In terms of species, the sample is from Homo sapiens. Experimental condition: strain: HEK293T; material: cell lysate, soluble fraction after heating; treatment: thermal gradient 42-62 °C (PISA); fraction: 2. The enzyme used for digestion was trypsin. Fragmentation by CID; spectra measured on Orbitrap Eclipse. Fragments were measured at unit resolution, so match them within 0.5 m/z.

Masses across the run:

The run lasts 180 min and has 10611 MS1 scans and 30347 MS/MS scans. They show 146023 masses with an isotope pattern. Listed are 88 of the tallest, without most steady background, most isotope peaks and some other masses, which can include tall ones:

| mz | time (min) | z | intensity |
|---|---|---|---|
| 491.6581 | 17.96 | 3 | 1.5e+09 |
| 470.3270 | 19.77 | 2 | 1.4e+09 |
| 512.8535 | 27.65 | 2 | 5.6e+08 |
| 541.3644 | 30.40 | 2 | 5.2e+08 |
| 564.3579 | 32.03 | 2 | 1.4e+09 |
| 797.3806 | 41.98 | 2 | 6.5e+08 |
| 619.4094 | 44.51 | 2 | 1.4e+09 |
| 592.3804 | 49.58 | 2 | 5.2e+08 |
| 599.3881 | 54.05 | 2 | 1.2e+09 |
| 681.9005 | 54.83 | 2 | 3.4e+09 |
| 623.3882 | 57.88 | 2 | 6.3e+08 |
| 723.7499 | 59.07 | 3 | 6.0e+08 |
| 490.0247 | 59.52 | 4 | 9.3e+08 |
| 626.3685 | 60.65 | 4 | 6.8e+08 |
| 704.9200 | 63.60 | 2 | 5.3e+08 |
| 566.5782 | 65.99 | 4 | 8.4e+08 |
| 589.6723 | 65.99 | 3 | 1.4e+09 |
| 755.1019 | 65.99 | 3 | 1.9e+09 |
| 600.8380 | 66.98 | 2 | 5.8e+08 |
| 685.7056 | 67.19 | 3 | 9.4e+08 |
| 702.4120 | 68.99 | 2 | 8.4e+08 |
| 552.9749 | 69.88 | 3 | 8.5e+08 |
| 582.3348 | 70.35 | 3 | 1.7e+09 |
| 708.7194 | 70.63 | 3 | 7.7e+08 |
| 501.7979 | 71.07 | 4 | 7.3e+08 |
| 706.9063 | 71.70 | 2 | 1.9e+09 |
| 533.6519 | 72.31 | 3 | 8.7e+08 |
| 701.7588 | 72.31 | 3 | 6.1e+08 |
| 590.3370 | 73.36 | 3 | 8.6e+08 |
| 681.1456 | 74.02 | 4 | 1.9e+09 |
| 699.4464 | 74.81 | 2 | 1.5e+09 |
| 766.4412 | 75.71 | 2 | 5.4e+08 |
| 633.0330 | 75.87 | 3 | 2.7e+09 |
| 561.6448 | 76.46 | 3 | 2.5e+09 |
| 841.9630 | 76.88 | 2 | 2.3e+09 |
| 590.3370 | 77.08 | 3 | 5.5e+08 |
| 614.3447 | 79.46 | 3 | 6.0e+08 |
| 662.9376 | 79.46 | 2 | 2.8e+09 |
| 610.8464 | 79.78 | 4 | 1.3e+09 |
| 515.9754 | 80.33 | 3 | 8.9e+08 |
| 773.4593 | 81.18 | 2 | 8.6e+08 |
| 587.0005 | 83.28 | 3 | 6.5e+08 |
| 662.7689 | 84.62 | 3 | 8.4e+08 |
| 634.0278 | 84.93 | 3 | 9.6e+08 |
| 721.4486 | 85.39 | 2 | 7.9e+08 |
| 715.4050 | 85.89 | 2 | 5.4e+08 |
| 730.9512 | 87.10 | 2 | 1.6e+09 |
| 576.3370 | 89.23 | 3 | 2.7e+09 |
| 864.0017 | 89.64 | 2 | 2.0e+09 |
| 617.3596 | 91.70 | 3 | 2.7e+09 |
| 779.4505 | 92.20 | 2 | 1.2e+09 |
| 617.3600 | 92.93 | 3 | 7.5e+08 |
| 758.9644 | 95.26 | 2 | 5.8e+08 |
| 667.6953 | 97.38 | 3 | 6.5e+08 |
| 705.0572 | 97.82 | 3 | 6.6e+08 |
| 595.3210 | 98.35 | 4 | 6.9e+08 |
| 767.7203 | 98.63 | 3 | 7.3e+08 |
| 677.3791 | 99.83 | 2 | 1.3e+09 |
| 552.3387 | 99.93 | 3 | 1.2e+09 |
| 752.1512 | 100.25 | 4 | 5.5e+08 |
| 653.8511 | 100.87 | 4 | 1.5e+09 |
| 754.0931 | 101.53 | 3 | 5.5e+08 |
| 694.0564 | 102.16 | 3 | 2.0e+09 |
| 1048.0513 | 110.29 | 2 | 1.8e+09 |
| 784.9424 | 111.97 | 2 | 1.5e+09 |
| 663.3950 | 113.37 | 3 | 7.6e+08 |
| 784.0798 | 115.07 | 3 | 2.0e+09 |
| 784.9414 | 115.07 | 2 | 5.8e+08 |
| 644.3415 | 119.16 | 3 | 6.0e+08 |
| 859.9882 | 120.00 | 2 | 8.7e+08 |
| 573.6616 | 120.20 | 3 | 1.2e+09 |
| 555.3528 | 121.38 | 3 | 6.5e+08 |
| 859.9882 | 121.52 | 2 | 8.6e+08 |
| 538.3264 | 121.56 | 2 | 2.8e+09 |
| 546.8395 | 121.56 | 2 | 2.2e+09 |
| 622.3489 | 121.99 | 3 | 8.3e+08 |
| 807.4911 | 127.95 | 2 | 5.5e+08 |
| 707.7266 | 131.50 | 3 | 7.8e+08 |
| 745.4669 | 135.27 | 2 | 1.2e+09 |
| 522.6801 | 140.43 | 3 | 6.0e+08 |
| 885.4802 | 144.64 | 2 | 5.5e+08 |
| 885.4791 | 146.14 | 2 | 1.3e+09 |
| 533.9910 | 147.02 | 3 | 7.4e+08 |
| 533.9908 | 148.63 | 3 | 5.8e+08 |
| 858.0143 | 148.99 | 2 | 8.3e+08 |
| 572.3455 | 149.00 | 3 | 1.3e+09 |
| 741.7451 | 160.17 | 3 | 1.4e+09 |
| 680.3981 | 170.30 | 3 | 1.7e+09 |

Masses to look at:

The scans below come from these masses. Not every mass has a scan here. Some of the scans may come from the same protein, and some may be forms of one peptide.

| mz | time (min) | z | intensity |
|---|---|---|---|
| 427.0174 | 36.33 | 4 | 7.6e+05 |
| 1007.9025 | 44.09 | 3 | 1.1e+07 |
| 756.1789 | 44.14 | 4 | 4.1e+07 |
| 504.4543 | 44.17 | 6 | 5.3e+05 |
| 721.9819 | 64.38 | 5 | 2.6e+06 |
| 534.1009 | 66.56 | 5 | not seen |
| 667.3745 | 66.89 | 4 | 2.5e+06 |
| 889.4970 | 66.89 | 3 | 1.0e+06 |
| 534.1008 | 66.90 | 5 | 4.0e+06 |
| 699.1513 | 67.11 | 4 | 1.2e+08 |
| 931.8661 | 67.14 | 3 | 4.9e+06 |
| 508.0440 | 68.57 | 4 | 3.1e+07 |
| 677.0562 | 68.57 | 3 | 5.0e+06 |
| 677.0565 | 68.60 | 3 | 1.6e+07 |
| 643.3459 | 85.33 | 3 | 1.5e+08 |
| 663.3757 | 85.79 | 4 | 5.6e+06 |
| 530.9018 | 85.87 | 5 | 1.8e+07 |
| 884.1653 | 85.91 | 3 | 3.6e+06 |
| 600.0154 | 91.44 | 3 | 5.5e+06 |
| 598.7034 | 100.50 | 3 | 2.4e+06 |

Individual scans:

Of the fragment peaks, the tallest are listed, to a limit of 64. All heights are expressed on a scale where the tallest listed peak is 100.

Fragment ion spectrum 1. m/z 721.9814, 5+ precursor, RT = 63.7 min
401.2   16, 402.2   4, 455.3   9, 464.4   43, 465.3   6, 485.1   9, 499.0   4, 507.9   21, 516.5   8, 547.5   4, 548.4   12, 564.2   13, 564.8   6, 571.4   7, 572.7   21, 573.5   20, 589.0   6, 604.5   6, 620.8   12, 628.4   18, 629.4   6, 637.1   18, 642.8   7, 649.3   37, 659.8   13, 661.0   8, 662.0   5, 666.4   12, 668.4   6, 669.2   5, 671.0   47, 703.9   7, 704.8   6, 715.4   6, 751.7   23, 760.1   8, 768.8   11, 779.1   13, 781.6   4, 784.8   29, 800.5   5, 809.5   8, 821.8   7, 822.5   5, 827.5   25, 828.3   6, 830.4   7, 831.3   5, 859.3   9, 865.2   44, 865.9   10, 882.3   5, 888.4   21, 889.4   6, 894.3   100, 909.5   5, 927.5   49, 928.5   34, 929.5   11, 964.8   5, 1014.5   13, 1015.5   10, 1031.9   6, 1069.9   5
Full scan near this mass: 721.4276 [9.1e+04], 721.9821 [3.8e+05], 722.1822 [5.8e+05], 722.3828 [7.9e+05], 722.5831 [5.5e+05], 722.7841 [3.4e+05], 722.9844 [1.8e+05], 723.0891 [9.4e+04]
Assignment: GGEQINK(tmtpro)IQQDSGC(cam)K(tmtpro)VQISPDSGGLPER (near certain, 99%)
Labelled peaks: 401.2 [y3+], 402.2 [y3+ isotope], 464.4 [y9++], 485.1 [b5+], 507.9 [y10++], 516.5 [b7++], 571.4 [y5+], 628.4 [y6+], 629.4 [y6+ isotope], 637.1 [b9++], 715.4 [y7+], 751.7 [b15+++], 784.8 [b16+++], 865.2 [b18+++], 894.3 [y14++], 909.5 [y9-H2O+], 927.5 [y9+], 928.5 [y9+ isotope], 1014.5 [y10+], 1015.5 [y10+ isotope]

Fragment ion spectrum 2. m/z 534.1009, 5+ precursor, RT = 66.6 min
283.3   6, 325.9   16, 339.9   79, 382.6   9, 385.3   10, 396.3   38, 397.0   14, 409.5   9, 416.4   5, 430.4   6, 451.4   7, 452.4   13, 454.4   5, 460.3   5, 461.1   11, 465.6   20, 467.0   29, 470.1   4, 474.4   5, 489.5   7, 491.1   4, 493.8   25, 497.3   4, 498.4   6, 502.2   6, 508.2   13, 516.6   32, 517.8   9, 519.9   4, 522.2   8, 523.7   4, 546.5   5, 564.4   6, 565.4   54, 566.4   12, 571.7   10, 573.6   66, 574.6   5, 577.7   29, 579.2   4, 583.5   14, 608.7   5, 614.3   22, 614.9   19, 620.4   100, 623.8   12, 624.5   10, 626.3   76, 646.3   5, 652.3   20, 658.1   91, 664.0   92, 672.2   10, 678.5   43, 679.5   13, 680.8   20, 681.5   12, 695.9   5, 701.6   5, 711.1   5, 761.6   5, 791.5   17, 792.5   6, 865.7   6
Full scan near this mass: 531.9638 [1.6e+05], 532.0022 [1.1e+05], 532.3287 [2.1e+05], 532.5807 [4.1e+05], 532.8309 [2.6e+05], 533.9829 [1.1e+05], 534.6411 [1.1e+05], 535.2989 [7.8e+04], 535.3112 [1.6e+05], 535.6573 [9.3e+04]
Assignment: (tmtpro)-M(ox)ILIQDGSQNTNVDK(tmtpro)PLR (near certain, 99%)
Labelled peaks: 385.3 [y3+], 409.5 [y4++], 452.4 [b1+], 467.0 [y5++], 516.6 [y6++], 565.4 [b2+], 566.4 [b2+ isotope], 573.6 [y7++], 583.5 [y13+++], 626.3 [y14+++], 664.0 [y15+++], 678.5 [b3+], 679.5 [b3+ isotope], 680.8 [y9++], 711.1 [b10++], 761.6 [b11++], 791.5 [b4+], 792.5 [b4+ isotope]

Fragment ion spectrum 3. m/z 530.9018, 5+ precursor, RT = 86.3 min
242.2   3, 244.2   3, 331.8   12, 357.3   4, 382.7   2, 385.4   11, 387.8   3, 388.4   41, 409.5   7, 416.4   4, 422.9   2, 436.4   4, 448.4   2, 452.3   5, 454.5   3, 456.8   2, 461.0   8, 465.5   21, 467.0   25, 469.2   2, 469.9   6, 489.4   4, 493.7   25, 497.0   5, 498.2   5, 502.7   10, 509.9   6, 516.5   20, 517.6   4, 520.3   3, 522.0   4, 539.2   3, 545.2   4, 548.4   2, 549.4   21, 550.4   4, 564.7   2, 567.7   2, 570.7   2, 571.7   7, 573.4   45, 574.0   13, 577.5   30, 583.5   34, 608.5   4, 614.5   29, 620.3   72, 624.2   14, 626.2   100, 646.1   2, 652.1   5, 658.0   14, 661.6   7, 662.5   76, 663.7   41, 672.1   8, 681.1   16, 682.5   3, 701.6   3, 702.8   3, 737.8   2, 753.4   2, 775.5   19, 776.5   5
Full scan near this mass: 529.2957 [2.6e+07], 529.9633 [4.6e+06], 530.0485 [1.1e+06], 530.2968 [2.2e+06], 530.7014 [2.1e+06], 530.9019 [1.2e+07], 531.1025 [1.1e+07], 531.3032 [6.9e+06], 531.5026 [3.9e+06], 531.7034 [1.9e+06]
Relative to scan 2, this peptide measures about 16.00 Da lighter. Recurring here: that scan's y3+, y5++, y6++, y7++, y9++, y13+++ and y14+++. Shifted by that mass: that scan's b1+ to 436.4, b2+ to 549.4, b3+ to 662.5, b4+ to 775.5.
Assignment: (tmtpro)-MILIQDGSQNTNVDK(tmtpro)PLR (near certain, 99%)
Labelled peaks: 331.8 [b3++], 385.4 [y3+], 388.4 [b4++], 436.4 [b1+], 467.0 [y5++], 516.5 [y6++], 549.4 [b2+], 550.4 [b2+ isotope], 573.4 [y7++], 583.5 [y13+++], 624.2 [y8++], 626.2 [y14+++], 662.5 [b3+], 663.7 [b3+ isotope], 681.1 [y9++], 775.5 [b4+], 776.5 [b4+ isotope]

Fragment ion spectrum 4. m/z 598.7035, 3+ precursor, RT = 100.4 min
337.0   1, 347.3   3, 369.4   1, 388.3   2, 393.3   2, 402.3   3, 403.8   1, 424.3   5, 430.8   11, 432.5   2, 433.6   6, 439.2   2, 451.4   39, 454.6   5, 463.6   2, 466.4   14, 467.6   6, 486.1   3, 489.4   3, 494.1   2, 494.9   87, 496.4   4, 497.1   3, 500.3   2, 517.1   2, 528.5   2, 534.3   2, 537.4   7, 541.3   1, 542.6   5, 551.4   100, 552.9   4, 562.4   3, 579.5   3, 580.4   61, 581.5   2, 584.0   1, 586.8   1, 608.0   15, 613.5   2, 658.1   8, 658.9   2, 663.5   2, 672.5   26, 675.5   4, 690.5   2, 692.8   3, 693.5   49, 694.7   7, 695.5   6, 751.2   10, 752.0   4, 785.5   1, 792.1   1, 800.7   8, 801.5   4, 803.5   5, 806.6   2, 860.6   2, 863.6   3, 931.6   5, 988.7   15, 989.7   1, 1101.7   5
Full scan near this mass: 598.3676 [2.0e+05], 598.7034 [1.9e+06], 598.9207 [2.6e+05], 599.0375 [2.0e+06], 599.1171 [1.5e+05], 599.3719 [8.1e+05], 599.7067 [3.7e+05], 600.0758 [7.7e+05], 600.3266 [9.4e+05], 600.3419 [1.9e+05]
Assignment: (tmtpro)-AINSLGAGIIEK(tmtpro) (near certain, 99%)
Labelled peaks: 347.3 [y3++], 430.8 [b6++], 451.4 [y1+], 466.4 [b7++], 489.4 [b2+], 494.9 [b8++], 496.4 [y7++], 551.4 [b9++], 552.9 [y8++], 562.4 [y2-H2O+], 580.4 [y2+], 581.5 [y2+ isotope], 608.0 [b10++], 672.5 [b4-H2O+ or b11++], 675.5 [y3-H2O+], 693.5 [y3+], 694.7 [y3+ isotope], 803.5 [b5+], 860.6 [b6+], 863.6 [y5+], 931.6 [b7+], 988.7 [b8+], 989.7 [b8+ isotope], 1101.7 [b9+]

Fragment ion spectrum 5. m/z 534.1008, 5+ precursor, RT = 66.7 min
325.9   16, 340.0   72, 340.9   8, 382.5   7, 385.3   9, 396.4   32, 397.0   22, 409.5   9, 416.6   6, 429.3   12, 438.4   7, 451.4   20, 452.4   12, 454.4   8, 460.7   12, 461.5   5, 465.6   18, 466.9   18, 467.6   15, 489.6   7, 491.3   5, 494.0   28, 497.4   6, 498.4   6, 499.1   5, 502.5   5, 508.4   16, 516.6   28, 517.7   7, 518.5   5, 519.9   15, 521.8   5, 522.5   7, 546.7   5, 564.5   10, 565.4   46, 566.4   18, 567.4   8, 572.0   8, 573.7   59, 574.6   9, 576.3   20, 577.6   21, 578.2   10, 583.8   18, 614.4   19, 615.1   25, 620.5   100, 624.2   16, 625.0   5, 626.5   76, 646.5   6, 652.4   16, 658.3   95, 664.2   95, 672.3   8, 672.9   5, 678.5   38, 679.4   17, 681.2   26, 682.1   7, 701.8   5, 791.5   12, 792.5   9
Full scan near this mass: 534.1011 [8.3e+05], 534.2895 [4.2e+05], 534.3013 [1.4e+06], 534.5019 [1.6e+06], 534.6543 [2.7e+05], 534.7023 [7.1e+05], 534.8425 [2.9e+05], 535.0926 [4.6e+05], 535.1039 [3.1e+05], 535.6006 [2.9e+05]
The same precursor as scan 2 and at about the same time. The peaks in common include that scan's b2+, b3+, b4+, y3+, y6++, y7++ and y9++.
Assignment: (tmtpro)-M(ox)ILIQDGSQNTNVDK(tmtpro)PLR (near certain, 99%)
Labelled peaks: 385.3 [y3+], 516.6 [y6++], 565.4 [b2+], 566.4 [b2+ isotope], 573.7 [y7++], 678.5 [b3+], 679.4 [b3+ isotope], 681.2 [y9++], 791.5 [b4+]

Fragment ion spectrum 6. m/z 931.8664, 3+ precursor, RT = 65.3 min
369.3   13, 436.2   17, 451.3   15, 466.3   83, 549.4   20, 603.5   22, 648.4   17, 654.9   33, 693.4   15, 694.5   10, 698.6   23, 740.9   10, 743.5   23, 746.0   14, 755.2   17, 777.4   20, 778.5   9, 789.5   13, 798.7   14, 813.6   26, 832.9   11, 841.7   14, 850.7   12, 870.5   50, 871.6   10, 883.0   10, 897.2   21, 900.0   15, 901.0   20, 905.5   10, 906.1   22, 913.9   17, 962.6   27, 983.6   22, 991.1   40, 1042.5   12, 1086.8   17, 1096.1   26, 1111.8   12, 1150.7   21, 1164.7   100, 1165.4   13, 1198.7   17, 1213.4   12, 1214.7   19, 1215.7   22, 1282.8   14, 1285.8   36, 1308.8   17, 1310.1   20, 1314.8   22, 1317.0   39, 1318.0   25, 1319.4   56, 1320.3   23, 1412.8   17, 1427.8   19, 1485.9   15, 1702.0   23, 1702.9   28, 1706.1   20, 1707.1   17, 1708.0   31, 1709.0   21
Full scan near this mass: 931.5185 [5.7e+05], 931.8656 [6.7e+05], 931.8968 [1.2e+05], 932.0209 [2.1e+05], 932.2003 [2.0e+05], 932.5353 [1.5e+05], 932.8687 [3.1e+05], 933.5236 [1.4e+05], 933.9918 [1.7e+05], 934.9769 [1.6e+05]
Assignment: (tmtpro)-K(tmtpro)LASQGDSISSQLGPIHPPPR (near certain, 99%)
Labelled peaks: 369.3 [y3+], 466.3 [y4+], 603.5 [y5+], 654.9 [b7++], 698.6 [b8++], 743.5 [y14++], 755.2 [b9++], 798.7 [b10++], 813.6 [y7+], 850.7 [b2+], 870.5 [y8+], 871.6 [y8+ isotope], 897.2 [b12-H2O++], 906.1 [b12++], 962.6 [b13++], 983.6 [y9+], 991.1 [b14++], 1096.1 [b16++], 1111.8 [y10+], 1164.7 [b17++], 1198.7 [y11+], 1213.4 [b18++], 1285.8 [y12+], 1308.8 [b7+], 1485.9 [y14+]

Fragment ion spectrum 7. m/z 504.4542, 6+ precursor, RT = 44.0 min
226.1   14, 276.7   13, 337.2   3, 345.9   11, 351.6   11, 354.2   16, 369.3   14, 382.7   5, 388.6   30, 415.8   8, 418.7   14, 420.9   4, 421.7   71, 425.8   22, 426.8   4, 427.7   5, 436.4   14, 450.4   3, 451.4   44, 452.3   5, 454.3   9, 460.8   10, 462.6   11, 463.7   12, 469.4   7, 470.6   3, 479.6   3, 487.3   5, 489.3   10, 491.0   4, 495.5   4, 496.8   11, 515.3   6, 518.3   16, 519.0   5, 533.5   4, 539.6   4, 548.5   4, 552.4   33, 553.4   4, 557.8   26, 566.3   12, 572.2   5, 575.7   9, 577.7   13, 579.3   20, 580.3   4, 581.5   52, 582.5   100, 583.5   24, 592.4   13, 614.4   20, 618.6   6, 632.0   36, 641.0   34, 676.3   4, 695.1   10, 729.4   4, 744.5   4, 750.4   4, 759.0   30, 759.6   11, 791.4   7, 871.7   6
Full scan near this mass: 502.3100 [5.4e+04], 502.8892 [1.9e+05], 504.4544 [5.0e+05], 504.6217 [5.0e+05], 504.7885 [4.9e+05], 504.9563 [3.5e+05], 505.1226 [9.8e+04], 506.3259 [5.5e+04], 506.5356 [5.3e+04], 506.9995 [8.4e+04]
Assignment: (tmtpro)-K(tmtpro)IGQQPQQPGAPPQQDYTK(tmtpro) (near certain, 99%)
Labelled peaks: 226.1 [y1++], 276.7 [y2++], 369.3 [b1++], 415.8 [y4++], 425.8 [b2++], 451.4 [y1+], 452.3 [y1+ isotope], 454.3 [b3++], 518.3 [b4++], 552.4 [y2+], 553.4 [y2+ isotope], 582.5 [b5++], 592.4 [y7++], 641.0 [y8++], 676.3 [y9++], 695.1 [b7++], 759.0 [b8++], 871.7 [b11++]

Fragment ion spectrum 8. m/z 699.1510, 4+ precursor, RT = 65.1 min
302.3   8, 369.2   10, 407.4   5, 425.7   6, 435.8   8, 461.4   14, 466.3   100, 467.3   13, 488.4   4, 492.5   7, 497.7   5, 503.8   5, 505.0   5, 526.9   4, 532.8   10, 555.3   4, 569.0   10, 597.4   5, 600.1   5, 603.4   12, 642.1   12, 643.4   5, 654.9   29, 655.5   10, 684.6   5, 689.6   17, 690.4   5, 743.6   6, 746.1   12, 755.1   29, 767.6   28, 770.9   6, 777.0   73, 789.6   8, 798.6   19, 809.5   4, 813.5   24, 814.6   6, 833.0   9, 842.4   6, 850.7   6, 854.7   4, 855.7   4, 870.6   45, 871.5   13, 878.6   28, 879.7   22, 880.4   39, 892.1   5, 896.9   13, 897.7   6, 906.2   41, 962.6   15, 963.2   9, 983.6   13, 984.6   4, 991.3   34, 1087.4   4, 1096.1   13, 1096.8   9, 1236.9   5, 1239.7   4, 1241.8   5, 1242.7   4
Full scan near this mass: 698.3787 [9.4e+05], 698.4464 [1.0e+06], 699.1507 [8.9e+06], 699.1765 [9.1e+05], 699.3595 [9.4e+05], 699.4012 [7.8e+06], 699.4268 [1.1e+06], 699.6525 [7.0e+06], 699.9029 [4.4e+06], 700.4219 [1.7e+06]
Same neutral mass as scan 6, at another charge and at about the same time. The peaks in common include that scan's b16++, y3+, y4+, y5+, y7+, y8+, y9+ and y14++.
Assignment: (tmtpro)-K(tmtpro)LASQGDSISSQLGPIHPPPR (near certain, 99%)
Labelled peaks: 302.3 [y5++], 369.2 [y3+], 407.4 [y7++], 435.8 [y8++], 461.4 [b3++], 466.3 [y4+], 467.3 [y4+ isotope], 492.5 [y9++], 505.0 [b4++], 569.0 [b5++], 597.4 [b6++], 600.1 [y11++], 603.4 [y5+], 643.4 [y12++], 654.9 [b7++], 743.6 [y14++], 755.1 [b9++], 777.0 [b17+++], 789.6 [b10-H2O++], 798.6 [b10++], 813.5 [y7+], 814.6 [y7+ isotope], 833.0 [b11-H2O++], 850.7 [b2+], 870.6 [y8+], 871.5 [y8+ isotope], 906.2 [b12++], 962.6 [b13++], 983.6 [y9+], 984.6 [y9+ isotope], 991.3 [b14++], 1096.1 [b16++]

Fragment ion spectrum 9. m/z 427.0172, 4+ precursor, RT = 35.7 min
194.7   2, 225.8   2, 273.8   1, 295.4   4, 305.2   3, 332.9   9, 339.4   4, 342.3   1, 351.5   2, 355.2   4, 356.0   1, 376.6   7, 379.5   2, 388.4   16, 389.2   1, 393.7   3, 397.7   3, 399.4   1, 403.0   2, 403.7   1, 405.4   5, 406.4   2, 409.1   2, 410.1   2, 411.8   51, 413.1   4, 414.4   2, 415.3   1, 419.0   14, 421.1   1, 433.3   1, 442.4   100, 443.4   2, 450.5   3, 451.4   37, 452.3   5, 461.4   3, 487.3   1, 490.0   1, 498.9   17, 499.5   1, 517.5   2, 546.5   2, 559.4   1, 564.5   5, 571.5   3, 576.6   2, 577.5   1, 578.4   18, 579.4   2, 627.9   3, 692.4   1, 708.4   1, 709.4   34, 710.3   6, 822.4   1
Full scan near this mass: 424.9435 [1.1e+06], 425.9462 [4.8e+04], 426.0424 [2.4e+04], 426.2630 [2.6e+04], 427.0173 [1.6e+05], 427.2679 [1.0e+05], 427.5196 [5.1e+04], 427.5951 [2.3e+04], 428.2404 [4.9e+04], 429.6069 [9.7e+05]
Assignment: (tmtpro)-SGEMIK(tmtpro)K(tmtpro) (very likely, 90%)
Labelled peaks: 355.2 [b4++], 411.8 [b5++], 442.4 [y2++], 451.4 [y1+], 452.3 [y1+ isotope], 498.9 [y3++], 564.5 [y4++], 578.4 [b3+], 579.4 [b3+ isotope], 627.9 [b6++], 709.4 [b4+], 710.3 [b4+ isotope]

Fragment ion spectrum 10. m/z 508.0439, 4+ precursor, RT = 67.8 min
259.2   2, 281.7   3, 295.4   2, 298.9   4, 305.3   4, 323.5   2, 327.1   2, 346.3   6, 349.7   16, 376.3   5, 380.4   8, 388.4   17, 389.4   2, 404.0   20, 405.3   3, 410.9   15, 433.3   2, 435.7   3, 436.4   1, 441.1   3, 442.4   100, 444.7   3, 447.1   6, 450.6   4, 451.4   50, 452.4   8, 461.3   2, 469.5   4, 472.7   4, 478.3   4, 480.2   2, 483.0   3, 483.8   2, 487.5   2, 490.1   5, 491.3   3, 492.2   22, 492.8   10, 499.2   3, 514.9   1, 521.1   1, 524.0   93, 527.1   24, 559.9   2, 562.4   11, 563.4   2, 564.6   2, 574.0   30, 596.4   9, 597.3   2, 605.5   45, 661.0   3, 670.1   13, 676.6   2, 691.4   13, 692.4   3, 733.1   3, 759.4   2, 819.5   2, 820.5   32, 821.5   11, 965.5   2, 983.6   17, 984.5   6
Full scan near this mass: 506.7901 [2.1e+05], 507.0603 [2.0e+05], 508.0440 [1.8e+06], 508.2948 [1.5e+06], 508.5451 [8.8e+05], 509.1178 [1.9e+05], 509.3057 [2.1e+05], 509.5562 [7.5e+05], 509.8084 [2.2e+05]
Assignment: (tmtpro)-AWEEYYK(tmtpro)K(tmtpro) (near certain, 99%)
Labelled peaks: 376.3 [b1+], 404.0 [y4+++], 410.9 [b4++], 442.4 [y2++], 451.4 [y1+], 452.4 [y1+ isotope], 492.2 [b5++], 524.0 [y3++], 562.4 [b2+], 563.4 [b2+ isotope], 574.0 [b6++], 605.5 [y4++], 670.1 [y5++], 691.4 [b3+], 692.4 [b3+ isotope], 820.5 [b4+], 821.5 [b4+ isotope], 983.6 [b5+], 984.5 [b5+ isotope]

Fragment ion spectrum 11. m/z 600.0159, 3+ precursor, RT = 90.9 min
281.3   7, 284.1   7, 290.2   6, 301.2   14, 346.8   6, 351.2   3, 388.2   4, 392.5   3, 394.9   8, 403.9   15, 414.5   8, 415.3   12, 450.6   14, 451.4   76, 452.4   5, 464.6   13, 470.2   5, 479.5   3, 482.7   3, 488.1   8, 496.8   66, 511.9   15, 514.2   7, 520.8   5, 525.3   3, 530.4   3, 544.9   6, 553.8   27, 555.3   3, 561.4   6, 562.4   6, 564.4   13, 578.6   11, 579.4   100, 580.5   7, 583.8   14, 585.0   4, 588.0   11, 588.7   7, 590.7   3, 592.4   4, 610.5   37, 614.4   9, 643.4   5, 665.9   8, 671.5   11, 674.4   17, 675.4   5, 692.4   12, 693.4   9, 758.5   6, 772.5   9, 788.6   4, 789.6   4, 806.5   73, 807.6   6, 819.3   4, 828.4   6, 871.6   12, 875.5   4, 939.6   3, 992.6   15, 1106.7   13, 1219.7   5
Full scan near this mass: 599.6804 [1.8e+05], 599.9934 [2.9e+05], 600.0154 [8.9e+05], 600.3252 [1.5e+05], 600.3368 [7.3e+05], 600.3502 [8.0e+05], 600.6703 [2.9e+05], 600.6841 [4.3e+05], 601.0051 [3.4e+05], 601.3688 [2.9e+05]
Assignment: (tmtpro)-SAETLWNIQK(tmtpro) (near certain, 99%)
Labelled peaks: 290.2 [y2++], 346.8 [y3++], 403.9 [b5++ or y4++], 451.4 [y1+], 452.4 [y1+ isotope], 496.8 [y5++ or b6++], 553.8 [b7++ or y6++], 561.4 [y2-H2O+], 564.4 [a3+], 579.4 [y2+], 580.5 [y2+ isotope], 592.4 [b3+], 610.5 [b8++], 665.9 [b9-H2O++ or b9-NH3++], 674.4 [b9++ or y3-H2O+], 692.4 [y3+], 806.5 [y4+], 807.6 [y4+ isotope], 992.6 [y5+ or b6+], 1106.7 [b7+], 1219.7 [b8+]

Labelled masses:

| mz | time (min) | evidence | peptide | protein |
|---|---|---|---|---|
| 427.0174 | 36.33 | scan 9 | (tmtpro)-SGEMIK(tmtpro)K(tmtpro) | KHSRP |
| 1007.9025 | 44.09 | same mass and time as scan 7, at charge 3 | (tmtpro)-K(tmtpro)IGQQPQQPGAPPQQDYTK(tmtpro) | KHSRP |
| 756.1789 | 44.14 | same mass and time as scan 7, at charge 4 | (tmtpro)-K(tmtpro)IGQQPQQPGAPPQQDYTK(tmtpro) | KHSRP |
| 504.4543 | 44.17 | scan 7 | (tmtpro)-K(tmtpro)IGQQPQQPGAPPQQDYTK(tmtpro) | KHSRP |
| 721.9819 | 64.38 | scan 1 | GGEQINK(tmtpro)IQQDSGC(cam)K(tmtpro)VQISPDSGGLPER | KHSRP |
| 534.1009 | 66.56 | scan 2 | (tmtpro)-M(ox)ILIQDGSQNTNVDK(tmtpro)PLR | KHSRP |
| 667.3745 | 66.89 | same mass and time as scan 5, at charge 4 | (tmtpro)-M(ox)ILIQDGSQNTNVDK(tmtpro)PLR | KHSRP |
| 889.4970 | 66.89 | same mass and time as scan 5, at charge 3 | (tmtpro)-M(ox)ILIQDGSQNTNVDK(tmtpro)PLR | KHSRP |
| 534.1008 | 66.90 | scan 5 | (tmtpro)-M(ox)ILIQDGSQNTNVDK(tmtpro)PLR | KHSRP |
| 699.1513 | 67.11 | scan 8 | (tmtpro)-K(tmtpro)LASQGDSISSQLGPIHPPPR | KHSRP |
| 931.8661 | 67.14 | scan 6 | (tmtpro)-K(tmtpro)LASQGDSISSQLGPIHPPPR | KHSRP |
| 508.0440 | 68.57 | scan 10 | (tmtpro)-AWEEYYK(tmtpro)K(tmtpro) | KHSRP (or a close relative) |
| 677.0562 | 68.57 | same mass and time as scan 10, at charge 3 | (tmtpro)-AWEEYYK(tmtpro)K(tmtpro) | KHSRP (or a close relative) |
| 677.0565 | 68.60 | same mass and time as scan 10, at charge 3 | (tmtpro)-AWEEYYK(tmtpro)K(tmtpro) | KHSRP (or a close relative) |
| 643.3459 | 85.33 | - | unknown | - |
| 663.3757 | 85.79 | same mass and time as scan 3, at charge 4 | (tmtpro)-MILIQDGSQNTNVDK(tmtpro)PLR | KHSRP |
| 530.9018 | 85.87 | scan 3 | (tmtpro)-MILIQDGSQNTNVDK(tmtpro)PLR | KHSRP |
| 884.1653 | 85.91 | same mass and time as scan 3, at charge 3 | (tmtpro)-MILIQDGSQNTNVDK(tmtpro)PLR | KHSRP |
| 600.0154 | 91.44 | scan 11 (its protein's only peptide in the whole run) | (tmtpro)-SAETLWNIQK(tmtpro) | LDHC (rests on one peptide) |
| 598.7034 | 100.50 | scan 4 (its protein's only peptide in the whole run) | (tmtpro)-AINSLGAGIIEK(tmtpro) | KDM1B (rests on one peptide) |

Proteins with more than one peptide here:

- Scans 1, 2, 3, 5, 6, 7, 8, 9 and 10: 6 peptides of Far upstream element-binding protein 2 (KHSRP, Q92945). These scans cover residues 122-142, 163-190, 267-284, 341-347 and 621-646 of its 711 residues. 1 of the peptides could also come from a close relative.